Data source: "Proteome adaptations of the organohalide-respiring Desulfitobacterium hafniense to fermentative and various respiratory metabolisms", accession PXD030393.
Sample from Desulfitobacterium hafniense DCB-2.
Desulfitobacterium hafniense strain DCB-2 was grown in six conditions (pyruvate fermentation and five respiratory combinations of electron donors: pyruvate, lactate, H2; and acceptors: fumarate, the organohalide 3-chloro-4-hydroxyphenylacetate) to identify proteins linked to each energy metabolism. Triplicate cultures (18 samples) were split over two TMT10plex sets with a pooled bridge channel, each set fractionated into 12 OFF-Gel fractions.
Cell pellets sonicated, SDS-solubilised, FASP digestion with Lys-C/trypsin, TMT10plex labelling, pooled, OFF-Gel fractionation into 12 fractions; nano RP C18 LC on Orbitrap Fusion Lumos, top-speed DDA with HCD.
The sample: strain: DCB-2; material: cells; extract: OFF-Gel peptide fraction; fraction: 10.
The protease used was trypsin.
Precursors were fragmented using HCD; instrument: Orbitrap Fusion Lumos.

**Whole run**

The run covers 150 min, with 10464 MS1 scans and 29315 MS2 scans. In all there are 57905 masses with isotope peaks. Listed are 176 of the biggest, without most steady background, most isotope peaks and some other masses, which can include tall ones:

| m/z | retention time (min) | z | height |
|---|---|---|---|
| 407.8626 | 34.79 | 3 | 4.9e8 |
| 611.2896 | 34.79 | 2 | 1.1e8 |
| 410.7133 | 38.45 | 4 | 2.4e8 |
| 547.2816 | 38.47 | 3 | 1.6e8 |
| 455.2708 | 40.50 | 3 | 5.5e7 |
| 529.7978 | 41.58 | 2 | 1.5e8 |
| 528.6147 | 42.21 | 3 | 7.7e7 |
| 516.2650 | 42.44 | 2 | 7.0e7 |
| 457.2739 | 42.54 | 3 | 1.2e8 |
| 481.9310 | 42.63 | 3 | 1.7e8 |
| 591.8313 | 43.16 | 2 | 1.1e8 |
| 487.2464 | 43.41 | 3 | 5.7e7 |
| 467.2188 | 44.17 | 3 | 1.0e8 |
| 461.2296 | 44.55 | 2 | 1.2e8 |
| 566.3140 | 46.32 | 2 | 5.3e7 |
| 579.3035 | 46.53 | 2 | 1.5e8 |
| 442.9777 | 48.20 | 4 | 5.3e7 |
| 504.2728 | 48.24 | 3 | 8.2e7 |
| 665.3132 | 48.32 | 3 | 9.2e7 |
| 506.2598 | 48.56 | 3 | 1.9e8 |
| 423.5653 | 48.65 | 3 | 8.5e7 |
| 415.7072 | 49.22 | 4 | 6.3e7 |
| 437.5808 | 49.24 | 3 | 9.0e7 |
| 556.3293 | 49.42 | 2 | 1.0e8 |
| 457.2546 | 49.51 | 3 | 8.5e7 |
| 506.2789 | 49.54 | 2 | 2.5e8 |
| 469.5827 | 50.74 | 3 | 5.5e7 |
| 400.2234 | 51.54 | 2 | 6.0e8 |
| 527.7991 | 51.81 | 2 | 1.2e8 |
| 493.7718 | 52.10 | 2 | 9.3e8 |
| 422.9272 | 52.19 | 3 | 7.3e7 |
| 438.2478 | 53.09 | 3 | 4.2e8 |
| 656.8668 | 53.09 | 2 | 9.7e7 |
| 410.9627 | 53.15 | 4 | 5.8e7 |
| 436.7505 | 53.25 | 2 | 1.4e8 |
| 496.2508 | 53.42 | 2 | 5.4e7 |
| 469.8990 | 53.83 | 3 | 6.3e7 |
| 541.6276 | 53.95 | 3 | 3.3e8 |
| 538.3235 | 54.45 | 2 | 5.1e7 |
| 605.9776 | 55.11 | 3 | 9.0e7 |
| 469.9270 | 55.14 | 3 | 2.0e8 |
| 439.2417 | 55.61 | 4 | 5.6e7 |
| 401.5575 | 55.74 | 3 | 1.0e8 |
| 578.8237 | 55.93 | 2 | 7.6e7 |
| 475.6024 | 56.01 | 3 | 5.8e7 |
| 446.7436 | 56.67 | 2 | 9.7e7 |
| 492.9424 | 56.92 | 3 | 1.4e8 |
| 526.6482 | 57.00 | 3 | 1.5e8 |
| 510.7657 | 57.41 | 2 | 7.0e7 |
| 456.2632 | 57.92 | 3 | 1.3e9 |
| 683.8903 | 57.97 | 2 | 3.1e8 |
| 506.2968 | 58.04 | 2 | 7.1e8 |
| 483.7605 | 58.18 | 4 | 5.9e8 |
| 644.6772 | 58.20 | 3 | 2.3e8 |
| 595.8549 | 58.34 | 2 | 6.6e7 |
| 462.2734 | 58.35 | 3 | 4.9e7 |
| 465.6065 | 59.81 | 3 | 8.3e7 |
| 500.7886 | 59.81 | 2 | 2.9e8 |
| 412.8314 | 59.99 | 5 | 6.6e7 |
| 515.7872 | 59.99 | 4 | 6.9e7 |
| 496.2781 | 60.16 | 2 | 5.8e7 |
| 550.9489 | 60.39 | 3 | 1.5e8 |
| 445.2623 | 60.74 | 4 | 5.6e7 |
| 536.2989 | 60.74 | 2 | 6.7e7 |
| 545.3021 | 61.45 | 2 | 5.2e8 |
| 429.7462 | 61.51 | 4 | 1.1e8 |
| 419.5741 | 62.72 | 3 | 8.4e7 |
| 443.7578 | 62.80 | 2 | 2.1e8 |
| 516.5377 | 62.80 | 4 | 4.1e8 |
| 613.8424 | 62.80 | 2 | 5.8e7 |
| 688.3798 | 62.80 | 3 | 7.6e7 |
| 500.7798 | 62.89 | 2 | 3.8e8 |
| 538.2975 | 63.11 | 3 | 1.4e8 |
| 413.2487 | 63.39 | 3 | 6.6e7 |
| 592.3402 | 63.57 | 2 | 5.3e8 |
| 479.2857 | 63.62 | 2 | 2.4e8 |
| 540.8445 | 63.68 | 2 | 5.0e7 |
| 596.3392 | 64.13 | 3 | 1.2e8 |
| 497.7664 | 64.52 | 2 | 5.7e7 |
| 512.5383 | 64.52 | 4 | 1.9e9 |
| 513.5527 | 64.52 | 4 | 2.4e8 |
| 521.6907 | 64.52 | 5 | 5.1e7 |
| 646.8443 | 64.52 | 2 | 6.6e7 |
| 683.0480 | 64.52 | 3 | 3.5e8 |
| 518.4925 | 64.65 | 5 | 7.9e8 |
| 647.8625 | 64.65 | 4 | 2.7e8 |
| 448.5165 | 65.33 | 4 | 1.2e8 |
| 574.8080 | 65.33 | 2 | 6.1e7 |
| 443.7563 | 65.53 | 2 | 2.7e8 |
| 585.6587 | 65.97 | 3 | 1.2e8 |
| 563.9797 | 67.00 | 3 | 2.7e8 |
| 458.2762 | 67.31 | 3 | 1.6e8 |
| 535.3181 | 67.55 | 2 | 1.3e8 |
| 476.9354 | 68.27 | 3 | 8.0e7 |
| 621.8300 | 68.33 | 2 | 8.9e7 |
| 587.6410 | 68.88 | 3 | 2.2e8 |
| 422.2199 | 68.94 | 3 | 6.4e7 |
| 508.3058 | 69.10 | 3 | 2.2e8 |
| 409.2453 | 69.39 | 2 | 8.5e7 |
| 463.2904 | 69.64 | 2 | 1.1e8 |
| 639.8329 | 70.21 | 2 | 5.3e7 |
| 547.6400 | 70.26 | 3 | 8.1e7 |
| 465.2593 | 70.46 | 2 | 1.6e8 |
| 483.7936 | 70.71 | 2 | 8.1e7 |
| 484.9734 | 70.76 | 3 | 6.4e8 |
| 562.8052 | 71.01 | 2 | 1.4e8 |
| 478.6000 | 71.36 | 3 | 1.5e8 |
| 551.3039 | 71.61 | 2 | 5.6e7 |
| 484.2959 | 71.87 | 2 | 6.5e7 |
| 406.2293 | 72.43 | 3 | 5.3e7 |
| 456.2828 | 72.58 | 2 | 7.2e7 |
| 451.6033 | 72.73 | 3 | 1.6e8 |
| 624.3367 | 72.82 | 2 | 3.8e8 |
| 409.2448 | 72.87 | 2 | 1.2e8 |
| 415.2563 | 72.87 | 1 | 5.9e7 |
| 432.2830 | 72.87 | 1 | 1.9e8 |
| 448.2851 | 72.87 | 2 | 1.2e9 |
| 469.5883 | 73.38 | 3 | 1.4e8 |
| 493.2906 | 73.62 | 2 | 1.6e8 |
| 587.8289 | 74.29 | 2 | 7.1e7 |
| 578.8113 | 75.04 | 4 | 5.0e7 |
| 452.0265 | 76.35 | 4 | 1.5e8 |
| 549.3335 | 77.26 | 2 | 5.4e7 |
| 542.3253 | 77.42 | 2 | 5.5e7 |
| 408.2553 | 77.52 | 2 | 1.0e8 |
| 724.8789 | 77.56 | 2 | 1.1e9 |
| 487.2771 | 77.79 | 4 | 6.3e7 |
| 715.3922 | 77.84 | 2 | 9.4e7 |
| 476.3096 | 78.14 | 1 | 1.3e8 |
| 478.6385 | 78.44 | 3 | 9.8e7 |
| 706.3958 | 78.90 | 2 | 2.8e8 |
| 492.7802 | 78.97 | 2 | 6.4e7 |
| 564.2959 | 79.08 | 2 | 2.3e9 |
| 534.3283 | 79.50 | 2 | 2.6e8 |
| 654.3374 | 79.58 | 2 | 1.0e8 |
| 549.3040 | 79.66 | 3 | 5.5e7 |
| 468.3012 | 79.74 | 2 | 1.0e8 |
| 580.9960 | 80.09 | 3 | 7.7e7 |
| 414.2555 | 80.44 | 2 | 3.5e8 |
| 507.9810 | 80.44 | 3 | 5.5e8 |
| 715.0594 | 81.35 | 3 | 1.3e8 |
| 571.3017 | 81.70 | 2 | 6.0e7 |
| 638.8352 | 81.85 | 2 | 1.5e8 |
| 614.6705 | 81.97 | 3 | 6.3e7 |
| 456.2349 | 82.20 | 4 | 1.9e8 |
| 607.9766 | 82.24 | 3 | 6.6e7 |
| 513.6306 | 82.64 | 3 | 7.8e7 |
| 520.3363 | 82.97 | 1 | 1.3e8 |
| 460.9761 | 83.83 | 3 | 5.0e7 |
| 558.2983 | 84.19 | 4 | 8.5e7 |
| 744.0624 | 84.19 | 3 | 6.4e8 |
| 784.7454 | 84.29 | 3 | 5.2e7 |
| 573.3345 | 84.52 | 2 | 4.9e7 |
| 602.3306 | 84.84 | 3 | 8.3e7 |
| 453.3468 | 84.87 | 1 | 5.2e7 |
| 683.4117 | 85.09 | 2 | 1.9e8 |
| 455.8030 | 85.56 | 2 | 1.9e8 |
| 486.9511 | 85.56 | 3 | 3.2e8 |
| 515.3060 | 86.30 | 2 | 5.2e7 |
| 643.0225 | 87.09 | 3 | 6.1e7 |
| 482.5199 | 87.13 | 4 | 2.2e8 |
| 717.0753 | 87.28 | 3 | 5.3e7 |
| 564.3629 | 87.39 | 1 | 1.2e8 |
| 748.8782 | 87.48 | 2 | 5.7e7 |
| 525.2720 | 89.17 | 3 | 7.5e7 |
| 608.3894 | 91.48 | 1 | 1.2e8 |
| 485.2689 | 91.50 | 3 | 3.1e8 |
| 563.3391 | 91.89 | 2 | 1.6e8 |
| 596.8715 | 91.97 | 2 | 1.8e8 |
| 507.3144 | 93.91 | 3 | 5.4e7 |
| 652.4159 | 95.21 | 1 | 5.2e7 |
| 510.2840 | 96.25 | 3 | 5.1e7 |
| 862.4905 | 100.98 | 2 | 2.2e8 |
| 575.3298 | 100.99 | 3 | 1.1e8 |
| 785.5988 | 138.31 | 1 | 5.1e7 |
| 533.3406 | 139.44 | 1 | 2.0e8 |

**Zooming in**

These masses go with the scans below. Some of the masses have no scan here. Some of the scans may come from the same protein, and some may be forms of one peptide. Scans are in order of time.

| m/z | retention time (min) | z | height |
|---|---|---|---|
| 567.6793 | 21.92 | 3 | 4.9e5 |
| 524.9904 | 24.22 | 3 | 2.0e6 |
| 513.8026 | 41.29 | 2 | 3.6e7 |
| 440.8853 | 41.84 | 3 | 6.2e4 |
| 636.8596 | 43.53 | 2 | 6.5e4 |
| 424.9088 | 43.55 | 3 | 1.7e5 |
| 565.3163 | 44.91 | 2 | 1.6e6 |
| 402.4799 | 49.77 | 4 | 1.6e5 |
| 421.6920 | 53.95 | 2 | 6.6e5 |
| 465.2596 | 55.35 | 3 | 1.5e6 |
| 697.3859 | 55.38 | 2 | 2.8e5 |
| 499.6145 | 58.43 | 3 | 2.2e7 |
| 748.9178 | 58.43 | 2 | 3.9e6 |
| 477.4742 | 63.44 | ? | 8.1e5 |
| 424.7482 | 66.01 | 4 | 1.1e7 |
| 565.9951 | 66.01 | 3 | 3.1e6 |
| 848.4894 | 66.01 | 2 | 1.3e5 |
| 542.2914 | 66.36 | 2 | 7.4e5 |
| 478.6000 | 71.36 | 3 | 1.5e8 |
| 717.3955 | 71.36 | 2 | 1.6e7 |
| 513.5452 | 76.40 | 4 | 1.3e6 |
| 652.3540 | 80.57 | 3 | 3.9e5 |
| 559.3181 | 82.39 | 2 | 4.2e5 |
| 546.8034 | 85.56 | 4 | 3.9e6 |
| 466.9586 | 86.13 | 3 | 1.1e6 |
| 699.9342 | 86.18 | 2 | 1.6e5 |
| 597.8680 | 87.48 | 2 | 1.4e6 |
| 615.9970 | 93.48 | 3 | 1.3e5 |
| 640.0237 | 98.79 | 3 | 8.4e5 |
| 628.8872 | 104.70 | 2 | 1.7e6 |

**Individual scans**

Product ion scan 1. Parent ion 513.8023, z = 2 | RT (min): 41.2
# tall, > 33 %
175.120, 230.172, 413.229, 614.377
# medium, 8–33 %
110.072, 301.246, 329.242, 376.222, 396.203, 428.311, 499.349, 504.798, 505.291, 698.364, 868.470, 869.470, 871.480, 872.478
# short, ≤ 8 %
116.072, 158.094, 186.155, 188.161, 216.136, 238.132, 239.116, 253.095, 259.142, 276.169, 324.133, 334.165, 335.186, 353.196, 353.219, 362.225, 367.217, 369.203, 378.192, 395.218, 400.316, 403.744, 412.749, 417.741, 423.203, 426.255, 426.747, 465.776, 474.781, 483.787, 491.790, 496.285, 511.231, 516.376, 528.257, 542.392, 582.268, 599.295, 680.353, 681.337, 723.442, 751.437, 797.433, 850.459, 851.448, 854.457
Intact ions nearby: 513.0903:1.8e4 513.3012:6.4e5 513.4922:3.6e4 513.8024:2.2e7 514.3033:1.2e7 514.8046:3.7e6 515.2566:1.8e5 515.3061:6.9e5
Fragment ions: y(1)+ +R at 175.120, y(2)+ +T at 276.169, y(3)+ +H at 413.229, y(4)+ +D at 528.257, y(5)+ +A at 599.295, y(6)+ +V at 698.364, b(1)+ +(tmt)-V at 329.242, b(2)+ +V at 428.311, b(3)+ +A at 499.349, b(4)+ +D at 614.377, b(5)+ +H at 751.437, b(5)++ at 376.222, b(6)++ +T at 426.747, y(1)-NH3+ at 158.094, y(2)-NH3+ at 259.142, y(3)-H2O+ at 395.218, y(3)-NH3+ at 396.203, y(4)-NH3+ at 511.231, y(5)-NH3+ at 582.268, y(6)-H2O+ at 680.353, y(6)-NH3+ at 681.337, b(5)-H2O++ at 367.217, b(6)-H2O++ at 417.741, a(1)+ at 301.246, a(2)+ at 400.316, a(5)+ at 723.442, parent-H2O++ at 504.798, parent-NH3++ at 505.291, HT internal at 239.116, DH internal at 253.095, ADH internal at 324.133, VADH internal at 423.203, imm. H at 110.072, intact tag at 230.172
What it could be: {"(tmt)-VVADHTR": 0.99}

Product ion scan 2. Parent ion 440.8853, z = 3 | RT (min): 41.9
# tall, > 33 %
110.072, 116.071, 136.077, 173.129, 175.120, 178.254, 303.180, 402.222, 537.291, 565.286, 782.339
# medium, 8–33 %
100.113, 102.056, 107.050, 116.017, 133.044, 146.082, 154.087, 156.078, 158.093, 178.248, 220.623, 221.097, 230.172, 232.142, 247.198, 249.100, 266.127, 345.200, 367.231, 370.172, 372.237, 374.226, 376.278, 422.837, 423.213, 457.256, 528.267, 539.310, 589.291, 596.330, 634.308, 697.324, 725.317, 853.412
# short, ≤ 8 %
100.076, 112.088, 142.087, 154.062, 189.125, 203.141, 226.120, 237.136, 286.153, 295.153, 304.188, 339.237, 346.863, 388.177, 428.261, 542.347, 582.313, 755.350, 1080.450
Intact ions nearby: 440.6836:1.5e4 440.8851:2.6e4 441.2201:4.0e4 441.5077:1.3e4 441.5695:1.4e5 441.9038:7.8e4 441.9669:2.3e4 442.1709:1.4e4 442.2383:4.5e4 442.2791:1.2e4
Fragment ions: y(1)+ +R at 175.120, y(2)+ +Q at 303.180, y(3)++ +H at 220.623, y(4)+ +V at 539.310, y(5)+ +G at 596.330, b(1)+ +(tmt)-D at 345.200, b(2)+ +G at 402.222, b(3)+ +Y at 565.286, b(4)+ +C(cam) at 725.317, b(5)+ +G at 782.339, y(1)-NH3+ at 158.093, y(2)-NH3+ at 286.153, y(3)-NH3+ at 423.213, y(6)-NH3++ at 370.172, a(2)+ at 374.226, a(3)+ at 537.291, a(4)+ at 697.324, VH internal at 237.136, HQ internal at 266.127, imm. H at 110.072, imm. R-NH3 at 112.088, imm. C(cam) at 133.044, imm. Y at 136.077, intact tag at 230.172
What it could be: {"(tmt)-DGYC(cam)GVHQR": 0.99}

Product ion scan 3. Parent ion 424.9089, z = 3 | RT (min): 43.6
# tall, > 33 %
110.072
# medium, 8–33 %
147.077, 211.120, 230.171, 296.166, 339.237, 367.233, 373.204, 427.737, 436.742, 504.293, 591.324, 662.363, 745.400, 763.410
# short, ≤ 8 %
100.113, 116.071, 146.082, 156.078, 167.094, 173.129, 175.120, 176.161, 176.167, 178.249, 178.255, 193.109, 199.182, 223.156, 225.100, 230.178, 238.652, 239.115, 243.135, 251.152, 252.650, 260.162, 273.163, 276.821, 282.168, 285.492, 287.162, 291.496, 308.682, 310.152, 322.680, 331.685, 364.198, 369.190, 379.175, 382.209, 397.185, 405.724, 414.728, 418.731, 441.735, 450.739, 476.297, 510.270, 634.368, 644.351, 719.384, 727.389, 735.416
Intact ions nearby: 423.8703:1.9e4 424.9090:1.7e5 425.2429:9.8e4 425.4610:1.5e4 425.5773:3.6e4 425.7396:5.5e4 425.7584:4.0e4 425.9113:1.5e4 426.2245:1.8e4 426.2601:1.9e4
Fragment ions: y(1)+ +Q at 147.077, y(2)+ +L at 260.162, b(1)+ +(tmt)-H at 367.233, b(2)+ +H at 504.293, b(2)++ at 252.650, b(3)+ +S at 591.324, b(3)++ at 296.166, b(4)+ +A at 662.363, b(4)++ at 331.685, b(5)+ +T at 763.410, b(5)++ at 382.209, b(6)++ +H at 450.739, y(2)-NH3+ at 243.135, b(3)-H2O++ at 287.162, b(4)-H2O+ at 644.351, b(4)-H2O++ at 322.680, b(5)-H2O+ at 745.400, b(5)-H2O++ at 373.204, b(6)-H2O++ at 441.735, a(1)+ at 339.237, a(2)+ at 476.297, a(4)+ at 634.368, a(5)+ at 735.416, TH-CO internal at 211.120, HL-CO internal at 223.156, HS internal at 225.100, TH internal at 239.115, HL internal at 251.152, ATH internal at 310.152, HSAT internal at 397.185, imm. H at 110.072, intact tag at 230.171
What it could be: {"(tmt)-HHSATHLLQ": 0.99}

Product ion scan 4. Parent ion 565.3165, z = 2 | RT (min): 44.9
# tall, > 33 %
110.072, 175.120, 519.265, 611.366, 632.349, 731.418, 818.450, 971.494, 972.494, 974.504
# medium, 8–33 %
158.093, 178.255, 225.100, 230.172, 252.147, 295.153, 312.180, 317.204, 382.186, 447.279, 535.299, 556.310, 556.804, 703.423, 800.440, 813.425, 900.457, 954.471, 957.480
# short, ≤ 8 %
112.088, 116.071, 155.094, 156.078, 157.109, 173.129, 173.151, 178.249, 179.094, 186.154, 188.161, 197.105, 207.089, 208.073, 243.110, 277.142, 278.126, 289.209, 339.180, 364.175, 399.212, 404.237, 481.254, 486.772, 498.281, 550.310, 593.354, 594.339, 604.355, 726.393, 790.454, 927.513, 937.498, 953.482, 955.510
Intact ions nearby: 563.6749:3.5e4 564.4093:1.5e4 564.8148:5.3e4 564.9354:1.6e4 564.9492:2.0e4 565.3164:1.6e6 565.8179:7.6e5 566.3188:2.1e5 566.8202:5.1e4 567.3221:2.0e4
Fragment ions: y(1)+ +R at 175.120, y(2)+ +H at 312.180, y(3)+ +S at 399.212, y(4)+ +V at 498.281, y(5)+ +I at 611.366, y(6)+ +D at 726.393, y(7)+ +S at 813.425, b(1)+ +(tmt)-S at 317.204, b(2)+ +S at 404.237, b(3)+ +D at 519.265, b(4)+ +I at 632.349, b(5)+ +V at 731.418, b(6)+ +S at 818.450, b(7)+ +H at 955.510, y(1)-H2O+ at 157.109, y(1)-NH3+ at 158.093, y(2)-NH3+ at 295.153, y(3)-NH3+ at 382.186, y(4)-NH3+ at 481.254, y(5)-H2O+ at 593.354, y(5)-NH3+ at 594.339, b(6)-H2O+ at 800.440, b(7)-H2O+ at 937.498, a(1)+ at 289.209, a(4)+ at 604.355, a(5)+ at 703.423, a(6)+ at 790.454, a(7)+ at 927.513, parent-H2O++ at 556.310, parent-NH3++ at 556.804, SH-CO internal at 197.105, SH-H2O internal at 207.089, SH internal at 225.100, imm. H at 110.072, imm. R-NH3 at 112.088, intact tag at 230.172
What it could be: {"(tmt)-SSDIVSHR": 0.99}

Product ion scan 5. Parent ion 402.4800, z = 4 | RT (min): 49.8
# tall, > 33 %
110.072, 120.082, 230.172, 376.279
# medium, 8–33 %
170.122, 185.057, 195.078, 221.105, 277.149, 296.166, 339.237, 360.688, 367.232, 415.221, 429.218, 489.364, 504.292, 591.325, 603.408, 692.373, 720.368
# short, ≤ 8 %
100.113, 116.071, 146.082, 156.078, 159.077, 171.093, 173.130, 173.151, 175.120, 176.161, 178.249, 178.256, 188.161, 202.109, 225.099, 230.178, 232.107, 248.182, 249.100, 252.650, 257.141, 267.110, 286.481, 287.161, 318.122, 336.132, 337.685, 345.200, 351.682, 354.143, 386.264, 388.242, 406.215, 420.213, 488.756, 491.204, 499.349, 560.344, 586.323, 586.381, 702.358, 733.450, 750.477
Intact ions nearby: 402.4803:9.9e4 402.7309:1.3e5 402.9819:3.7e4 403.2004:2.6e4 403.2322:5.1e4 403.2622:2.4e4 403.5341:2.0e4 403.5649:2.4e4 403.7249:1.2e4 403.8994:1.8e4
Fragment ions: y(1)+ +K(tmt) at 376.279, y(2)+ +I at 489.364, y(3)+ +N at 603.408, y(4)+ +F at 750.477, b(1)+ +(tmt)-H at 367.232, b(2)+ +H at 504.292, b(2)++ at 252.650, b(3)+ +S at 591.325, b(3)++ at 296.166, b(4)+ +E at 720.368, b(4)++ at 360.688, b(5)++ +H at 429.218, b(5)+++ at 286.481, y(3)-NH3+ at 586.381, y(4)-NH3+ at 733.450, b(3)-H2O++ at 287.161, b(4)-H2O+ at 702.358, b(4)-H2O++ at 351.682, b(5)-H2O++ at 420.213, a(1)+ at 339.237, a(4)+ at 692.373, HS internal at 225.099, EH-H2O internal at 249.100, EH internal at 267.110, HSE-H2O internal at 336.132, HSE internal at 354.143, HSEH internal at 491.204, imm. H at 110.072, imm. F at 120.082, intact tag at 230.172
What it could be: {"(tmt)-HHSEHFNIK(tmt)": 0.99}

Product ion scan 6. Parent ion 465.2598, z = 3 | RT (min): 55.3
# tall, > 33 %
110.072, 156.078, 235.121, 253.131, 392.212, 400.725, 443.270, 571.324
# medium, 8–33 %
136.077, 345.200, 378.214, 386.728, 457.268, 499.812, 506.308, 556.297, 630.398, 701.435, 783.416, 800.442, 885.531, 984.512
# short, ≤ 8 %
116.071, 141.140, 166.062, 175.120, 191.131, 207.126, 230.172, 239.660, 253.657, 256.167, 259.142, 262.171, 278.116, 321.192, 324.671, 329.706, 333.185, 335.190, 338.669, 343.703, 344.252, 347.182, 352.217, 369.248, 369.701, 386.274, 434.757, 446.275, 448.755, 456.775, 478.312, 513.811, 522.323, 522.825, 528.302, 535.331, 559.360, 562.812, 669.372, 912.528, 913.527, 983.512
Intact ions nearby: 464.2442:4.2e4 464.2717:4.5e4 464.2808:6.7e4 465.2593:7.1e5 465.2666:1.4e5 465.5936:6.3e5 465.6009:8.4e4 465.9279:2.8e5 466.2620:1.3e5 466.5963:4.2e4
Fragment ions: y(1)+ +H at 156.078, y(2)+ +P at 253.131, b(1)+ +(tmt)-R at 386.274, b(2)++ +H at 262.171, b(3)++ +Y at 343.703, b(4)+ +N at 800.442, b(4)++ at 400.725, b(5)+ +L at 913.527, b(5)++ at 457.268, b(6)++ +I at 513.811, b(7)++ +D at 571.324, y(2)-H2O+ at 235.121, b(2)-NH3+ at 506.308, b(2)-NH3++ at 253.657, b(3)-NH3+ at 669.372, b(3)-NH3++ at 335.190, b(4)-NH3+ at 783.416, b(4)-NH3++ at 392.212, b(5)-NH3++ at 448.755, b(7)-NH3++ at 562.812, a(5)+ at 885.531, YN internal at 278.116, imm. H at 110.072, imm. Y at 136.077, intact tag at 230.172
What it could be: {"(tmt)-RHYNLIDPH": 0.99}

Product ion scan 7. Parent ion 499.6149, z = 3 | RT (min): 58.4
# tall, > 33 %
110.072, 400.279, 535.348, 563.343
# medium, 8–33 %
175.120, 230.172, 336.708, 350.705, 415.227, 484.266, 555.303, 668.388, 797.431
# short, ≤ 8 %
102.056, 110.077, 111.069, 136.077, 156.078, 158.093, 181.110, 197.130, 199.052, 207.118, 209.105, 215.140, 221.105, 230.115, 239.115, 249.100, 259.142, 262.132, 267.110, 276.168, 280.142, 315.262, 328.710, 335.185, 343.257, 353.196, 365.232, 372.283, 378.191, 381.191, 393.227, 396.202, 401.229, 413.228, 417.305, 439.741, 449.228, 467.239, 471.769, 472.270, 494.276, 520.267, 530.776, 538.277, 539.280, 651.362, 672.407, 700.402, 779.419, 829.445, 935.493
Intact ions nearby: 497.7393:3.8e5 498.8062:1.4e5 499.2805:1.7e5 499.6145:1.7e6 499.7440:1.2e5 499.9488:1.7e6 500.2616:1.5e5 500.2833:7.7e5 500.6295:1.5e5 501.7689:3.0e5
Fragment ions: y(1)+ +R at 175.120, y(2)+ +T at 276.168, y(3)+ +H at 413.228, y(3)++ at 207.118, y(4)+ +A at 484.266, y(5)+ +A at 555.303, y(6)+ +L at 668.388, y(7)+ +E at 797.431, b(1)+ +(tmt)-L at 343.257, b(2)+ +G at 400.279, b(3)+ +Y at 563.343, b(4)+ +H at 700.402, b(4)++ at 350.705, b(5)+ +E at 829.445, b(5)++ at 415.227, b(6)++ +L at 471.769, y(1)-NH3+ at 158.093, y(2)-NH3+ at 259.142, y(3)-NH3+ at 396.202, y(4)-NH3+ at 467.239, y(5)-NH3+ at 538.277, y(6)-NH3+ at 651.362, y(7)-H2O+ at 779.419, a(1)+ at 315.262, a(2)+ at 372.283, a(3)+ at 535.348, a(4)+ at 672.407, AH-CO internal at 181.110, AH internal at 209.105, HT-H2O internal at 221.105, HT internal at 239.115, HE-H2O internal at 249.100, HE internal at 267.110, AAH internal at 280.142, AAHT internal at 381.191, LAAH internal at 393.227, imm. E at 102.056, imm. H at 110.072, imm. Y at 136.077, intact tag at 230.172, b(6)++ isotope at 472.270
What it could be: {"(tmt)-LGYHELAAHTR": 0.99}

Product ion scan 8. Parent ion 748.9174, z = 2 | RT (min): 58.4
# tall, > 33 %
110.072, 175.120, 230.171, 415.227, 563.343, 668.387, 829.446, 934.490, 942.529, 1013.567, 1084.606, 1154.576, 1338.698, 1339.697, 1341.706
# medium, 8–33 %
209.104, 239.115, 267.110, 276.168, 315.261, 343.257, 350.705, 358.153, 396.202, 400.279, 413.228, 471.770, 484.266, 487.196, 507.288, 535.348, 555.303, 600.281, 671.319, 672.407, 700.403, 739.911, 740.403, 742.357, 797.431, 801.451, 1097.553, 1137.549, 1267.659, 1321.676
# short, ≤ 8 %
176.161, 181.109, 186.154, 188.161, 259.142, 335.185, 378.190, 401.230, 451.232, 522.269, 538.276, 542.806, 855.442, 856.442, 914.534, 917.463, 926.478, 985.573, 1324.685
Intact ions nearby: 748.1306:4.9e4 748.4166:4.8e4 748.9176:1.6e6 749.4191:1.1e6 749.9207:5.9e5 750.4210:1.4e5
Same neutral mass as scan 7, at another charge and at about the same time. Shared peaks include that scan's b(6)++, y(1)+, y(2)+, y(3)+, y(4)+, y(5)+, y(6)+ and y(7)+.
Fragment ions: y(1)+ +R at 175.120, y(2)+ +T at 276.168, y(3)+ +H at 413.228, y(4)+ +A at 484.266, y(5)+ +A at 555.303, y(6)+ +L at 668.387, y(7)+ +E at 797.431, y(8)+ +H at 934.490, y(9)+ +Y at 1097.553, y(10)+ +G at 1154.576, b(1)+ +(tmt)-L at 343.257, b(2)+ +G at 400.279, b(3)+ +Y at 563.343, b(4)+ +H at 700.403, b(5)+ +E at 829.446, b(5)++ at 415.227, b(6)+ +L at 942.529, b(6)++ at 471.770, b(7)+ +A at 1013.567, b(7)++ at 507.288, b(8)+ +A at 1084.606, b(8)++ at 542.806, y(2)-NH3+ at 259.142, y(3)-NH3+ at 396.202, y(5)-NH3+ at 538.276, y(8)-NH3+ at 917.463, y(10)-NH3+ at 1137.549, a(1)+ at 315.261, a(3)+ at 535.348, a(4)+ at 672.407, a(5)+ at 801.451, a(6)+ at 914.534, a(7)+ at 985.573, parent-H2O++ at 739.911, parent-NH3++ at 740.403, AH-CO internal at 181.109, AH internal at 209.104, HT internal at 239.115, HE internal at 267.110, GYH internal at 358.153, HELA internal at 451.232, GYHE internal at 487.196, imm. H at 110.072, intact tag at 230.171
What it could be: {"(tmt)-LGYHELAAHTR": 0.99}

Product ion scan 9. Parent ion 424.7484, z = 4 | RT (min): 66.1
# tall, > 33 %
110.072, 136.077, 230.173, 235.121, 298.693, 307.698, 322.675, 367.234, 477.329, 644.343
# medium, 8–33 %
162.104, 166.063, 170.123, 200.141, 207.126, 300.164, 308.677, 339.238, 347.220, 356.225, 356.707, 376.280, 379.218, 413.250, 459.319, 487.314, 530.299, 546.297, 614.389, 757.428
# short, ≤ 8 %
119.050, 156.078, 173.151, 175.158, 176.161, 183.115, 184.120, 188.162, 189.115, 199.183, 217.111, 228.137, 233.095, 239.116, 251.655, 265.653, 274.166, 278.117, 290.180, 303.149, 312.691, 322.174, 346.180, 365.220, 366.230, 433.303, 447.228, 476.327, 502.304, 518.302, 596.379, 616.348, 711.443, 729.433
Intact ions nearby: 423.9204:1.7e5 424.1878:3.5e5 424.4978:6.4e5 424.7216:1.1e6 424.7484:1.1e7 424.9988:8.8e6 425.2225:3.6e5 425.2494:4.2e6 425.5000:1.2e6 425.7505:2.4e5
Fragment ions: y(1)+ +K(tmt) at 376.280, y(2)+ +T at 477.329, y(3)+ +H at 614.389, y(3)++ at 307.698, y(4)+ +P at 711.443, y(4)++ at 356.225, b(1)+ +(tmt)-H at 367.234, b(1)++ at 184.120, b(2)+ +Y at 530.299, b(2)++ at 265.653, b(3)+ +N at 644.343, b(3)++ at 322.675, b(4)+ +L at 757.428, b(4)++ at 379.218, y(2)-H2O+ at 459.319, y(3)-H2O+ at 596.379, y(3)-H2O++ at 298.693, y(4)-H2O++ at 347.220, a(1)+ at 339.238, a(2)+ at 502.304, a(3)+ at 616.348, a(4)+ at 729.433, NL-CO internal at 200.141, PH-CO internal at 207.126, NL internal at 228.137, PH internal at 235.121, HT internal at 239.116, YN internal at 278.117, imm. H at 110.072, imm. Y at 136.077, intact tag at 230.173
What it could be: {"(tmt)-HYNLIDPHTK(tmt)": 0.99}

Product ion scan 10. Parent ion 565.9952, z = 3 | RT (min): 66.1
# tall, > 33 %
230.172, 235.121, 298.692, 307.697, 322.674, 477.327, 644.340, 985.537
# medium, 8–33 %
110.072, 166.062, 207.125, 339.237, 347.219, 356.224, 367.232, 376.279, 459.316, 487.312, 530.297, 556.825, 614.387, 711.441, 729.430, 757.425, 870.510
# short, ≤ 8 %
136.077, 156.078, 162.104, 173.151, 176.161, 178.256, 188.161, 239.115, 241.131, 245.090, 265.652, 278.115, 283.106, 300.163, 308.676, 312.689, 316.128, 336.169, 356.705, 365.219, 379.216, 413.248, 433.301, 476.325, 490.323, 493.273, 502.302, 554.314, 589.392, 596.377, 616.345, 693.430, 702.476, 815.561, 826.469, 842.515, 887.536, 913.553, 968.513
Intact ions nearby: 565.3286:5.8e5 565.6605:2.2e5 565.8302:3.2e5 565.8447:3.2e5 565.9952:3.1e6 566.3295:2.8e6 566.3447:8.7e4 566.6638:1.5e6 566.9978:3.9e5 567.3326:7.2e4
The same neutral mass as scan 9, at another charge and at about the same time. Recurring here: scan 9's b(4)+, b(4)++, y(1)+, y(2)+, y(3)+, y(3)++, y(4)+ and y(4)++.
Fragment ions: y(1)+ +K(tmt) at 376.279, y(2)+ +T at 477.327, y(3)+ +H at 614.387, y(3)++ at 307.697, y(4)+ +P at 711.441, y(4)++ at 356.224, y(5)+ +D at 826.469, b(1)+ +(tmt)-H at 367.232, b(2)+ +Y at 530.297, b(2)++ at 265.652, b(3)+ +N at 644.340, b(3)++ at 322.674, b(4)+ +L at 757.425, b(4)++ at 379.216, b(5)+ +I at 870.510, b(6)+ +D at 985.537, b(6)++ at 493.273, y(2)-H2O+ at 459.316, y(3)-H2O+ at 596.377, y(3)-H2O++ at 298.692, y(4)-H2O+ at 693.430, y(4)-H2O++ at 347.219, b(6)-NH3+ at 968.513, a(1)+ at 339.237, a(2)+ at 502.302, a(3)+ at 616.345, a(4)+ at 729.430, a(5)+ at 842.515, PH-CO internal at 207.125, PH internal at 235.121, HT internal at 239.115, YN internal at 278.115, PHT internal at 336.169, imm. H at 110.072, imm. Y at 136.077, intact tag at 230.172
What it could be: {"(tmt)-HYNLIDPHTK(tmt)": 0.99}

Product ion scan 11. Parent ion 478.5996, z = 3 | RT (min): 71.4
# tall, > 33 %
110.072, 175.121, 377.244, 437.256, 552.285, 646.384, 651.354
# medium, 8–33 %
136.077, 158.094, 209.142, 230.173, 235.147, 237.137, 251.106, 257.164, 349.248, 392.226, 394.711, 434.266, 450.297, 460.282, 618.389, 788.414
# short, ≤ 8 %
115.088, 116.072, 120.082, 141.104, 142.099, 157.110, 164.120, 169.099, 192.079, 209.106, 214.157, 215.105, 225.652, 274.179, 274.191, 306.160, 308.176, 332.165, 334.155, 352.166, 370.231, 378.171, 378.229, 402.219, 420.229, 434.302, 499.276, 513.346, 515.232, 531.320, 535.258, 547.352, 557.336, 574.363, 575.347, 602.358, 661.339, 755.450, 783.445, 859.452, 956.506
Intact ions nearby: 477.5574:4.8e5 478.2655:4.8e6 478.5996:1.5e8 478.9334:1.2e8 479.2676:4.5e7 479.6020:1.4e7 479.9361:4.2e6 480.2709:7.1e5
Fragment ions: y(1)+ +R at 175.121, y(2)+ +V at 274.191, y(3)+ +Y at 437.256, y(4)+ +D at 552.285, y(5)+ +V at 651.354, y(6)+ +H at 788.414, y(6)++ at 394.711, y(7)+ +A at 859.452, y(8)+ +P at 956.506, b(1)+ +(tmt)-F at 377.244, b(3)+ +TP at 575.347, b(4)+ +A at 646.384, b(5)+ +H at 783.445, b(5)++ at 392.226, b(7)++ +VD at 499.276, y(1)-H2O+ at 157.110, y(1)-NH3+ at 158.094, y(2)-NH3+ at 257.164, y(3)-NH3+ at 420.229, y(4)-NH3+ at 535.258, b(2)-H2O+ at 460.282, b(3)-H2O+ at 557.336, a(1)+ at 349.248, a(2)+ at 450.297, a(3)+ at 547.352, a(4)+ at 618.389, a(5)+ at 755.450, PA-CO internal at 141.104, PA internal at 169.099, AH internal at 209.106, HV-CO internal at 209.142, VD internal at 215.105, HV internal at 237.137, PAH internal at 306.160, AHV internal at 308.176, HVD internal at 352.166, VDY internal at 378.171, HVDY internal at 515.232, imm. H at 110.072, imm. F at 120.082, imm. Y at 136.077, intact tag at 230.173
What it could be: {"(tmt)-FTPAHVDYVR": 0.99}

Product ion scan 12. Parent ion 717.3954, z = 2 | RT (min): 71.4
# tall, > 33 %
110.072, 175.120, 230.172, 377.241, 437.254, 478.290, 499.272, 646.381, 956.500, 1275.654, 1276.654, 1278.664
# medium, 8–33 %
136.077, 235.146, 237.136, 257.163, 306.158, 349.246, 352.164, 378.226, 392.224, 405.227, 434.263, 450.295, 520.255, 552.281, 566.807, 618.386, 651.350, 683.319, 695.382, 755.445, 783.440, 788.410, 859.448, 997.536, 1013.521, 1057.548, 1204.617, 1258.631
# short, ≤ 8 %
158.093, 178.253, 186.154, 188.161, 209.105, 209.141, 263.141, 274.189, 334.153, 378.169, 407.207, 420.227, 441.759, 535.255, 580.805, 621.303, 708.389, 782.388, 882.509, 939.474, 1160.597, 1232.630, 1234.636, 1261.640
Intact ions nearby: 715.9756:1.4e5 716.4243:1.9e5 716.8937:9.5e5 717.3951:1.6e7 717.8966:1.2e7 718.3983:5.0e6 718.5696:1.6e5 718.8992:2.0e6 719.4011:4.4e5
Same neutral mass as scan 11, in a different charge state and at about the same time. Recurring here: that scan's y(1)+, y(2)+, y(3)+, y(4)+, y(5)+, y(6)+, y(7)+ and y(8)+.
Fragment ions: y(1)+ +R at 175.120, y(2)+ +V at 274.189, y(3)+ +Y at 437.254, y(4)+ +D at 552.281, y(5)+ +V at 651.350, y(6)+ +H at 788.410, y(7)+ +A at 859.448, y(8)+ +P at 956.500, y(9)+ +T at 1057.548, b(1)+ +(tmt)-F at 377.241, b(2)+ +T at 478.290, b(4)+ +PA at 646.381, b(5)+ +H at 783.440, b(5)++ at 392.224, b(6)+ +V at 882.509, b(6)++ at 441.759, b(7)+ +D at 997.536, b(7)++ at 499.272, b(8)+ +Y at 1160.597, b(8)++ at 580.805, y(1)-NH3+ at 158.093, y(2)-NH3+ at 257.163, y(3)-NH3+ at 420.227, y(4)-NH3+ at 535.255, y(8)-NH3+ at 939.474, a(1)+ at 349.246, a(2)+ at 450.295, a(4)+ at 618.386, a(5)+ at 755.445, parent-H2O++ at 708.389, AH internal at 209.105, HV-CO internal at 209.141, YV-CO internal at 235.146, HV internal at 237.136, YV internal at 263.141, PAH internal at 306.158, HVD internal at 352.164, VDY internal at 378.169, PAHV internal at 405.227, TPAH internal at 407.207, PAHVD internal at 520.255, PAHVDY internal at 683.319, imm. H at 110.072, imm. Y at 136.077, intact tag at 230.172
What it could be: {"(tmt)-FTPAHVDYVR": 0.99}

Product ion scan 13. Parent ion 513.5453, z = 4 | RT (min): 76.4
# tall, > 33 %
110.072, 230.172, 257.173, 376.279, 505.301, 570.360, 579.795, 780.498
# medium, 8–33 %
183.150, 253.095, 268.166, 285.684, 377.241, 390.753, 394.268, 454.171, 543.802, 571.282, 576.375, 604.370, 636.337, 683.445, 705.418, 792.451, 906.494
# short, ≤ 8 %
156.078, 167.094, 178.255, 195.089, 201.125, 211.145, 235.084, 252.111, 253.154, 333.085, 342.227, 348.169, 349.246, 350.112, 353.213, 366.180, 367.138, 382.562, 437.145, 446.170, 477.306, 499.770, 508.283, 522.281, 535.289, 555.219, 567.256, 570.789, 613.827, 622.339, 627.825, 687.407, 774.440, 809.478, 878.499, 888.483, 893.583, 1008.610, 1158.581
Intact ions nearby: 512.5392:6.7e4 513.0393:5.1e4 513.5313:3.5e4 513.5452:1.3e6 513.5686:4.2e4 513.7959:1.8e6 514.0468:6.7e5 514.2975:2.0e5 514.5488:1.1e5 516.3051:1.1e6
Fragment ions: y(1)+ +K(tmt) at 376.279, y(2)++ +H at 257.173, y(3)+ +G at 570.360, y(3)++ at 285.684, y(4)+ +L at 683.445, y(4)++ at 342.227, y(5)+ +P at 780.498, y(5)++ at 390.753, y(6)+ +I at 893.583, y(7)+ +D at 1008.610, y(8)+++ +H at 382.562, b(1)+ +(tmt)-F at 377.241, b(2)+ +Q at 505.301, b(3)+ +V at 604.370, b(4)+ +T at 705.418, b(5)+ +S at 792.451, b(6)+ +N at 906.494, b(7)++ +H at 522.281, b(8)+ +D at 1158.581, b(8)++ at 579.795, b(9)++ +I at 636.337, b(4)-H2O+ at 687.407, b(5)-H2O+ at 774.440, b(6)-H2O+ at 888.483, b(8)-H2O++ at 570.789, b(8)-NH3++ at 571.282, b(9)-NH3++ at 627.825, a(1)+ at 349.246, a(2)+ at 477.306, a(3)+ at 576.375, a(6)+ at 878.499, GH-CO internal at 167.094, IP-CO internal at 183.150, GH internal at 195.089, VT internal at 201.125, IP internal at 211.145, NH internal at 252.111, HD internal at 253.095, PLG internal at 268.166, HDI internal at 366.180, NHD internal at 367.138, SNHD internal at 454.171, imm. H at 110.072, intact tag at 230.172
What it could be: {"(tmt)-FQVTSNHDIPLGHK(tmt)": 0.99}

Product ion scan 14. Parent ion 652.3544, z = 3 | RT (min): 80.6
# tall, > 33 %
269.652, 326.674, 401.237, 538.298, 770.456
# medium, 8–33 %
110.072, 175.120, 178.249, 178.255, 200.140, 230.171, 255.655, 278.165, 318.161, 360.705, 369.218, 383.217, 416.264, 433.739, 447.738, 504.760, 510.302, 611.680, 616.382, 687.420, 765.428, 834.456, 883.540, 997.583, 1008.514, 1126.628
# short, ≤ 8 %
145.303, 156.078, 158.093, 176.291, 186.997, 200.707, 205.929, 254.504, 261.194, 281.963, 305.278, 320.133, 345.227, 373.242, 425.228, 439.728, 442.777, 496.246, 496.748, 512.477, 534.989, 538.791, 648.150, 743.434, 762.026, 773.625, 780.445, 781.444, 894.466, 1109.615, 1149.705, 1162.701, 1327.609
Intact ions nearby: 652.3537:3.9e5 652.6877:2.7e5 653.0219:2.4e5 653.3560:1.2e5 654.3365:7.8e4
Fragment ions: y(1)+ +R at 175.120, y(3)+ +AV at 345.227, y(4)+ +A at 416.264, y(6)+ +SI at 616.382, y(7)+ +A at 687.420, y(8)+ +M(ox) at 834.456, b(2)+ +(tmt)-GN at 401.237, b(3)+ +H at 538.298, b(3)++ at 269.652, b(4)++ +N at 326.674, b(5)+ +L at 765.428, b(5)++ at 383.217, b(6)+ +E at 894.466, b(6)++ at 447.738, b(7)+ +N at 1008.514, b(7)++ at 504.760, y(1)-NH3+ at 158.093, y(8)-CH4SO+ at 770.456, y(9)-CH4SO+ at 883.540, y(10)-CH4SO+ at 997.583, y(11)-CH4SO+ at 1126.628, b(4)-NH3++ at 318.161, b(7)-NH3++ at 496.246, a(2)+ at 373.242, a(3)+ at 510.302, imm. H at 110.072, intact tag at 230.171
What it could be: {"(tmt)-GNHNLENIM(ox)ASIAAVR": 0.99}

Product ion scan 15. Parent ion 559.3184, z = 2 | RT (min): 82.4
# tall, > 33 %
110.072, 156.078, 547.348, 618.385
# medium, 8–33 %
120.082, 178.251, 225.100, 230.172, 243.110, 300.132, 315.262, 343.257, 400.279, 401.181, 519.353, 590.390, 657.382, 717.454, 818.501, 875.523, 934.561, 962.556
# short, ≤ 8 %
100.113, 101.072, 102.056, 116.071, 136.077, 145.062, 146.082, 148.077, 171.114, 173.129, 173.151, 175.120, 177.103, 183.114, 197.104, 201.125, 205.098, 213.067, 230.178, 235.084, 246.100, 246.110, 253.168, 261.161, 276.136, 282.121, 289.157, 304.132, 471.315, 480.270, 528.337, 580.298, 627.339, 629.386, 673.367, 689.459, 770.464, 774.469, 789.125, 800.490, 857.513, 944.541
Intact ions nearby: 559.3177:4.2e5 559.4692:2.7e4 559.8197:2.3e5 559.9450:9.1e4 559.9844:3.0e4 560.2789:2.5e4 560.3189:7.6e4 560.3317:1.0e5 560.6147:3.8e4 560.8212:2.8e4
Fragment ions: y(1)+ +H at 156.078, y(2)+ +S at 243.110, y(3)+ +G at 300.132, y(4)+ +T at 401.181, b(1)+ +(tmt)-I at 343.257, b(2)+ +G at 400.279, b(3)+ +F at 547.348, b(4)+ +A at 618.385, b(5)+ +V at 717.454, b(6)+ +T at 818.501, b(7)+ +G at 875.523, b(8)+ +S at 962.556, y(2)-H2O+ at 225.100, y(3)-H2O+ at 282.121, b(6)-H2O+ at 800.490, b(7)-H2O+ at 857.513, b(8)-H2O+ at 944.541, a(1)+ at 315.262, a(3)+ at 519.353, a(4)+ at 590.390, a(5)+ at 689.459, a(8)+ at 934.561, GS internal at 145.062, AV internal at 171.114, VT-CO internal at 173.129, GF-CO internal at 177.103, VT-H2O internal at 183.114, VT internal at 201.125, GF internal at 205.098, TGS internal at 246.110, GFA internal at 276.136, imm. H at 110.072, imm. F at 120.082, intact tag at 230.172
What it could be: {"(tmt)-IGFAVTGSH": 0.99}

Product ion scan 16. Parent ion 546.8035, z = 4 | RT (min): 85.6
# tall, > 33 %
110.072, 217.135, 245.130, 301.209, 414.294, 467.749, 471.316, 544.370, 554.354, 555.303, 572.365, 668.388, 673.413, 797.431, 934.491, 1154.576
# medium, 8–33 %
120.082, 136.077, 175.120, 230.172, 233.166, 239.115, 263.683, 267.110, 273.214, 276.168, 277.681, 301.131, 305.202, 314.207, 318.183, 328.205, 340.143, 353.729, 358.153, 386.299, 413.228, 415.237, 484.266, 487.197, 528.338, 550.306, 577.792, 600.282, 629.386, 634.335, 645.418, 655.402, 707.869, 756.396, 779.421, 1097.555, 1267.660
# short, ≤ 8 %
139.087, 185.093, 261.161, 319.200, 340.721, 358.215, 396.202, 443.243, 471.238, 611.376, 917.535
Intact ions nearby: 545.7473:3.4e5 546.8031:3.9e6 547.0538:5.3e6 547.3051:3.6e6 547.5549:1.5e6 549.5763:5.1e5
Compared with scan 7, this peptide measures about 687.36 Da heavier. Recurring here: that scan's y(1)+, y(2)+, y(3)+, y(4)+, y(5)+, y(6)+ and y(7)+.
Fragment ions: y(1)+ +R at 175.120, y(2)+ +T at 276.168, y(3)+ +H at 413.228, y(4)+ +A at 484.266, y(5)+ +A at 555.303, y(6)+ +L at 668.388, y(7)+ +E at 797.431, y(8)+ +H at 934.491, y(8)++ at 467.749, y(9)+ +Y at 1097.555, y(10)+ +G at 1154.576, y(10)++ at 577.792, y(11)+ +L at 1267.660, y(11)++ at 634.335, y(12)++ +F at 707.869, y(13)++ +P at 756.396, b(1)+ +(tmt)-A at 301.209, b(2)+ +L at 414.294, b(3)+ +G at 471.316, b(4)+ +T at 572.365, b(5)+ +T at 673.413, b(7)+ +PF at 917.535, y(3)-NH3+ at 396.202, y(7)-H2O+ at 779.421, b(4)-H2O+ at 554.354, b(5)-H2O+ at 655.402, a(1)+ at 273.214, a(2)+ at 386.299, a(4)+ at 544.370, a(5)+ at 645.418, PF-CO internal at 217.135, FL-CO internal at 233.166, HT internal at 239.115, PF internal at 245.130, FL internal at 261.161, HE internal at 267.110, YH internal at 301.131, FLG internal at 318.183, GYH internal at 358.153, PFL internal at 358.215, PFLG internal at 415.237, LGYH internal at 471.238, GYHE internal at 487.197, imm. H at 110.072, imm. F at 120.082, imm. Y at 136.077, intact tag at 230.172
What it could be: {"(tmt)-ALGTTPFLGYHELAAHTR": 0.99}

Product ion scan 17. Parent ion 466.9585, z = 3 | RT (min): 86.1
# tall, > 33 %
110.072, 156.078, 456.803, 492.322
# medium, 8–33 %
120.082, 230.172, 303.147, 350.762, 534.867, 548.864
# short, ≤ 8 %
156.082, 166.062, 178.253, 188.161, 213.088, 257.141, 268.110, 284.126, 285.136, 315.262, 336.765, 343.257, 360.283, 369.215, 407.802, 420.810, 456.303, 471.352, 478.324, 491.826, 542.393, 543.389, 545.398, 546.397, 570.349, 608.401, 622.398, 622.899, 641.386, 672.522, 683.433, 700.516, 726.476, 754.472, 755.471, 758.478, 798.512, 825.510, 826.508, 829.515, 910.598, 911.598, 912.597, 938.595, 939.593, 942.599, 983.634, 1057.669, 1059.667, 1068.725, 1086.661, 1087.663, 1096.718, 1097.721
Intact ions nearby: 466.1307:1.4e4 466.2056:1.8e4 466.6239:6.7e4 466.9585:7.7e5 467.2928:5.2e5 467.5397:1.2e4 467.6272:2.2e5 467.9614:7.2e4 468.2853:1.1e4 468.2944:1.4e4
Fragment ions: y(1)+ +H at 156.078, y(2)+ +F at 303.147, b(1)+ +(tmt)-L at 343.257, b(2)+ +K(tmt) at 700.516, b(2)++ at 350.762, b(4)+ +PD at 912.597, b(4)++ at 456.803, b(5)+ +A at 983.634, b(5)++ at 492.322, b(6)+ +L at 1096.718, b(6)++ at 548.864, b(7)++ +F at 622.398, y(2)-H2O+ at 285.136, a(1)+ at 315.262, a(2)+ at 672.522, a(6)+ at 1068.725, PD internal at 213.088, PDA internal at 284.126, K(tmt)PD internal at 570.349, K(tmt)PDA internal at 641.386, imm. H at 110.072, imm. F at 120.082, intact tag at 230.172, b(7)++ isotope at 622.899, b(6)+ isotope at 1097.721
What it could be: {"(tmt)-LK(tmt)PDALFH": 0.98}

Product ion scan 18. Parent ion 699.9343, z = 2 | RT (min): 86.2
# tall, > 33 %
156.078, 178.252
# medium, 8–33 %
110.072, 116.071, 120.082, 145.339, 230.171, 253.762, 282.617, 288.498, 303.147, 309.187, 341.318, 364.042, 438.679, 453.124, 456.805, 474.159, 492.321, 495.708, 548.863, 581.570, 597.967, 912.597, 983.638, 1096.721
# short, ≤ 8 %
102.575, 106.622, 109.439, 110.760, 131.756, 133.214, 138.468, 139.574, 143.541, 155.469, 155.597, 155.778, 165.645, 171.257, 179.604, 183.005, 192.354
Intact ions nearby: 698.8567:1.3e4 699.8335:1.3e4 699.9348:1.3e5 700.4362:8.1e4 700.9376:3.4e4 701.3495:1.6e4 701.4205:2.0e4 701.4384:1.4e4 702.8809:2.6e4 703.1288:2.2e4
The same neutral mass as scan 17, in a different charge state and at about the same time. Recurring here: scan 17's b(4)+, b(4)++, b(5)+, b(5)++, b(6)+, b(6)++, y(1)+ and y(2)+.
Fragment ions: y(1)+ +H at 156.078, y(2)+ +F at 303.147, b(4)+ at 912.597, b(4)++ at 456.805, b(5)+ +A at 983.638, b(5)++ at 492.321, b(6)+ +L at 1096.721, b(6)++ at 548.863, imm. H at 110.072, imm. F at 120.082, intact tag at 230.171
What it could be: {"(tmt)-LK(tmt)PDALFH": 0.90}

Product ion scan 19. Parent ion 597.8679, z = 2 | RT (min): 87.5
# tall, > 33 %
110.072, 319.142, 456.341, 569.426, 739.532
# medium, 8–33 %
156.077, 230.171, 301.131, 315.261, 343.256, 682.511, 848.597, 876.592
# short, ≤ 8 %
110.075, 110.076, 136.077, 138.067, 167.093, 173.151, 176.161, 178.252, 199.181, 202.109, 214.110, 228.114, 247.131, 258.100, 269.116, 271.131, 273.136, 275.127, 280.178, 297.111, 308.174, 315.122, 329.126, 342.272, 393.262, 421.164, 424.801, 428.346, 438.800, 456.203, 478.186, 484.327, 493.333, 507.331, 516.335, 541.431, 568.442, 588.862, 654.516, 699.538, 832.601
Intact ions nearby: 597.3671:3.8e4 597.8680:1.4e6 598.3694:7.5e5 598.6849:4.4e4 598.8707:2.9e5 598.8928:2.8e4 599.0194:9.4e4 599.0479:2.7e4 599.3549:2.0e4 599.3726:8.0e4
Fragment ions: y(2)+ +HY at 319.142, y(3)+ +H at 456.203, b(1)+ +(tmt)-L at 343.256, b(2)+ +L at 456.341, b(3)+ +I at 569.426, b(4)+ +L at 682.511, b(5)+ +G at 739.532, b(6)+ +H at 876.592, b(6)++ at 438.800, b(7)++ +H at 507.331, y(2)-H2O+ at 301.131, a(1)+ at 315.261, a(2)+ at 428.346, a(3)+ at 541.431, a(4)+ at 654.516, a(6)+ at 848.597, parent-H2O++ at 588.862, HH-CO internal at 247.131, HH internal at 275.127, LGH internal at 308.174, imm. H at 110.072, imm. Y at 136.077, intact tag at 230.171
What it could be: {"(tmt)-LLILGHHY": 0.99}

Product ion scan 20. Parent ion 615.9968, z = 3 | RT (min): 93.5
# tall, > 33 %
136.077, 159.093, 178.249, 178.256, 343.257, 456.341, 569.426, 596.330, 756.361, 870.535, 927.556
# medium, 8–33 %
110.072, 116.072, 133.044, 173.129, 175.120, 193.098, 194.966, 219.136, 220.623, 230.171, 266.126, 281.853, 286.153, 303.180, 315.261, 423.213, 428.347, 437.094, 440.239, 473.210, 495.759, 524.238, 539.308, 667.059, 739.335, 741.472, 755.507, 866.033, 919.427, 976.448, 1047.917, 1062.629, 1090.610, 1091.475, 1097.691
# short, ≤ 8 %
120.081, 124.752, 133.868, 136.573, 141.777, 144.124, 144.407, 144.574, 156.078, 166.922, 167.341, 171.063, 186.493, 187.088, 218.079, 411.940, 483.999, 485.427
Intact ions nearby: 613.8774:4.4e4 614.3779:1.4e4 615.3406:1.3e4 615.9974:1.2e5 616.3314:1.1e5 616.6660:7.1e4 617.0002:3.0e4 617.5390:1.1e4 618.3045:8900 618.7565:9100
Compared with scan 2, the neutral mass is about 525.33 Da heavier. Shared peaks include scan 2's y(1)+, y(2)+, y(3)++, y(4)+ and y(5)+. Moved by the same mass: scan 2's b(1)+ to 870.535 (b(5)+ here), b(2)+ to 927.556 (b(6)+ here), b(3)+ to 1090.610 (b(7)+ here).
Fragment ions: y(1)+ +R at 175.120, y(2)+ +Q at 303.180, y(3)+ +H at 440.239, y(3)++ at 220.623, y(4)+ +V at 539.308, y(5)+ +G at 596.330, y(6)+ +C(cam) at 756.361, y(7)+ +Y at 919.427, y(8)+ +G at 976.448, y(9)+ +D at 1091.475, b(1)+ +(tmt)-I at 343.257, b(2)+ +I at 456.341, b(3)+ +L at 569.426, b(4)+ +W at 755.507, b(5)+ +D at 870.535, b(6)+ +G at 927.556, b(7)+ +Y at 1090.610, y(2)-NH3+ at 286.153, y(3)-NH3+ at 423.213, y(6)-NH3+ at 739.335, a(1)+ at 315.261, a(2)+ at 428.347, a(7)+ at 1062.629, HQ internal at 266.126, imm. H at 110.072, imm. C(cam) at 133.044, imm. Y at 136.077, imm. W at 159.093, intact tag at 230.171
What it could be: {"(tmt)-IILWDGYC(cam)GVHQR": 0.99}

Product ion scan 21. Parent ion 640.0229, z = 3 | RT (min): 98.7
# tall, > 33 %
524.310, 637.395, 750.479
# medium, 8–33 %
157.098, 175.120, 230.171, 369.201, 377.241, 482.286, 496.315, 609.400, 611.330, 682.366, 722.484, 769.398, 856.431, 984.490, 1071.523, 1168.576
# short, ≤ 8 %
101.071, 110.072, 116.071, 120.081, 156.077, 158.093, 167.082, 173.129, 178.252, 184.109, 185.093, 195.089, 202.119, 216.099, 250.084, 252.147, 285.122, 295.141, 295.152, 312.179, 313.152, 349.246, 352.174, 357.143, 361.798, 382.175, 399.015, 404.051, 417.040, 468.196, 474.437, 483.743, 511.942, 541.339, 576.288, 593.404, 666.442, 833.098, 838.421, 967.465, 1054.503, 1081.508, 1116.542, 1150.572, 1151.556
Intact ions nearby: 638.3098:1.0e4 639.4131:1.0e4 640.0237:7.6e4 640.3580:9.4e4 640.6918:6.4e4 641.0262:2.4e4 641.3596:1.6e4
Fragment ions: y(1)+ +R at 175.120, y(2)+ +H at 312.179, y(3)+ +G at 369.201, y(4)+ +I at 482.286, y(5)+ +E at 611.330, y(6)+ +A at 682.366, y(7)+ +S at 769.398, y(8)+ +S at 856.431, y(9)+ +Q at 984.490, y(10)+ +S at 1071.523, y(11)+ +P at 1168.576, b(1)+ +(tmt)-F at 377.241, b(2)+ +F at 524.310, b(3)+ +L at 637.395, b(4)+ +I at 750.479, y(1)-NH3+ at 158.093, y(2)-NH3+ at 295.152, y(3)-NH3+ at 352.174, y(8)-H2O+ at 838.421, y(9)-NH3+ at 967.465, y(9)-H2O++ at 483.743, y(10)-NH3+ at 1054.503, y(11)-H2O+ at 1150.572, y(11)-NH3+ at 1151.556, a(1)+ at 349.246, a(2)+ at 496.315, a(3)+ at 609.400, a(4)+ at 722.484, PS-CO internal at 157.098, PS-H2O internal at 167.082, PS internal at 185.093, GH internal at 195.089, SQ internal at 216.099, PSQ-H2O internal at 295.141, PSQ internal at 313.152, imm. Q at 101.071, imm. H at 110.072, imm. F at 120.081, intact tag at 230.171
What it could be: {"(tmt)-FFLIPSQSSAEIGHR": 0.75, "none of these": 0.25}

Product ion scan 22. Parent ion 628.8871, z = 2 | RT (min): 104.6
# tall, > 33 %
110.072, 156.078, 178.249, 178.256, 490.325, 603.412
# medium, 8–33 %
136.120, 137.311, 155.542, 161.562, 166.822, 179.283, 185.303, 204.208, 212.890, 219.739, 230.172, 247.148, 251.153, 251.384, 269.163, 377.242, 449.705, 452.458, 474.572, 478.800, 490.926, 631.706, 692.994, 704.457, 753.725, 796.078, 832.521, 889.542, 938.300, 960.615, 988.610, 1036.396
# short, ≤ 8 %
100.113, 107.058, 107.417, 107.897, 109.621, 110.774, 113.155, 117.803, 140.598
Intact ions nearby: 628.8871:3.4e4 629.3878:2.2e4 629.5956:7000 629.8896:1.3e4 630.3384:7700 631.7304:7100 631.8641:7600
Fragment ions: y(1)+ +H at 156.078, y(2)+ +L at 269.163, b(1)+ +(tmt)-F at 377.242, b(2)+ +L at 490.325, b(3)+ +L at 603.412, b(4)+ +T at 704.457, b(5)+ +Q at 832.521, b(6)+ +G at 889.542, b(7)+ +V at 988.610, y(2)-H2O+ at 251.153, a(7)+ at 960.615, imm. H at 110.072, intact tag at 230.172
What it could be: {"(tmt)-FLLTQGVLH": 0.99}

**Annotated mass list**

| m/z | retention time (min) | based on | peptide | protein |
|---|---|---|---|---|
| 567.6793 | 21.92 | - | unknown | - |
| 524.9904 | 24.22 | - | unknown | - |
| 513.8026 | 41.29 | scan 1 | (tmt)-VVADHTR | alaS |
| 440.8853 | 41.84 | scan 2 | (tmt)-DGYC(cam)GVHQR | nadA |
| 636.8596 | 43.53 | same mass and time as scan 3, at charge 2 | (tmt)-HHSATHLLQ | alaS |
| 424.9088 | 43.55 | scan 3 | (tmt)-HHSATHLLQ | alaS |
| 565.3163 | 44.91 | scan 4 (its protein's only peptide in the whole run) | (tmt)-SSDIVSHR | AAA ATPase (B8FRF3) (rests on one peptide) |
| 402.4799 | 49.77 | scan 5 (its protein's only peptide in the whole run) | (tmt)-HHSEHFNIK(tmt) | Molybdopterin oxidoreductase (B8FQN7) (rests on one peptide) |
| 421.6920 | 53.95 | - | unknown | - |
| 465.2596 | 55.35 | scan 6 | (tmt)-RHYNLIDPH | Ribonucleoside-diphosphate reductase (B8G0R6) |
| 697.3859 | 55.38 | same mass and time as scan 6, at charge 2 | (tmt)-RHYNLIDPH | Ribonucleoside-diphosphate reductase (B8G0R6) |
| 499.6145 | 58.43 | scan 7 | (tmt)-LGYHELAAHTR | a variant or close relative of alaS |
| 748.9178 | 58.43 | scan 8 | (tmt)-LGYHELAAHTR | a variant or close relative of alaS |
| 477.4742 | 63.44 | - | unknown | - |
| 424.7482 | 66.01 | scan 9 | (tmt)-HYNLIDPHTK(tmt) | Ribonucleoside-diphosphate reductase (B8G0R6) |
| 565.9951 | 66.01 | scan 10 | (tmt)-HYNLIDPHTK(tmt) | Ribonucleoside-diphosphate reductase (B8G0R6) |
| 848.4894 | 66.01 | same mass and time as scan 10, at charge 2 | (tmt)-HYNLIDPHTK(tmt) | Ribonucleoside-diphosphate reductase (B8G0R6) |
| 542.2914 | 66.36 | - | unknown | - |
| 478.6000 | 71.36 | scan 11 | (tmt)-FTPAHVDYVR | nadA |
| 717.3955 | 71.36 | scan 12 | (tmt)-FTPAHVDYVR | nadA |
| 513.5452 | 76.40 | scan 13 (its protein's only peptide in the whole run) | (tmt)-FQVTSNHDIPLGHK(tmt) | SAF domain protein (B8FRU9) (rests on one peptide) |
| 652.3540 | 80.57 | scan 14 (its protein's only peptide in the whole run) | (tmt)-GNHNLENIM(ox)ASIAAVR | murD (rests on one peptide) |
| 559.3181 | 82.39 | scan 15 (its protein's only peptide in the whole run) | (tmt)-IGFAVTGSH | Dipicolinic acid synthetase, B subunit (B8FQZ1) (rests on one peptide) |
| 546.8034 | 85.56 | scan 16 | (tmt)-ALGTTPFLGYHELAAHTR | a variant or close relative of alaS |
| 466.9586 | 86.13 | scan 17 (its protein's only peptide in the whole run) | (tmt)-LK(tmt)PDALFH | Uroporphyrinogen decarboxylase (URO-D) domain-containing protein (B8FXL0) (rests on one peptide) |
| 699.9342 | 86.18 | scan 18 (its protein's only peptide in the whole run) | (tmt)-LK(tmt)PDALFH | Uroporphyrinogen decarboxylase (URO-D) domain-containing protein (B8FXL0) (rests on one peptide) |
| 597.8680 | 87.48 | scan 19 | (tmt)-LLILGHHY | nadA |
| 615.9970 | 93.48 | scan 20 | (tmt)-IILWDGYC(cam)GVHQR | nadA |
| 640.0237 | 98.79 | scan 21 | (tmt)-FFLIPSQSSAEIGHR (uncertain) | - |
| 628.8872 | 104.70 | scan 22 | (tmt)-FLLTQGVLH | alaS |

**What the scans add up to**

- Scans 1, 3, 7, 8, 16 and 22: 5 peptides of Alanine--tRNA ligase (alaS, Q24UT2) or of its close relatives.
- Scans 2, 11, 12, 19 and 20: 4 peptides of Quinolinate synthase (nadA, B8FY93). These scans cover residues 35-42 and 214-236 of its 360 residues.
- Scans 6, 9 and 10: 2 peptides of Ribonucleoside-diphosphate reductase (Dhaf_0267, B8G0R6). These scans cover residues 223-233 of its 1153 residues.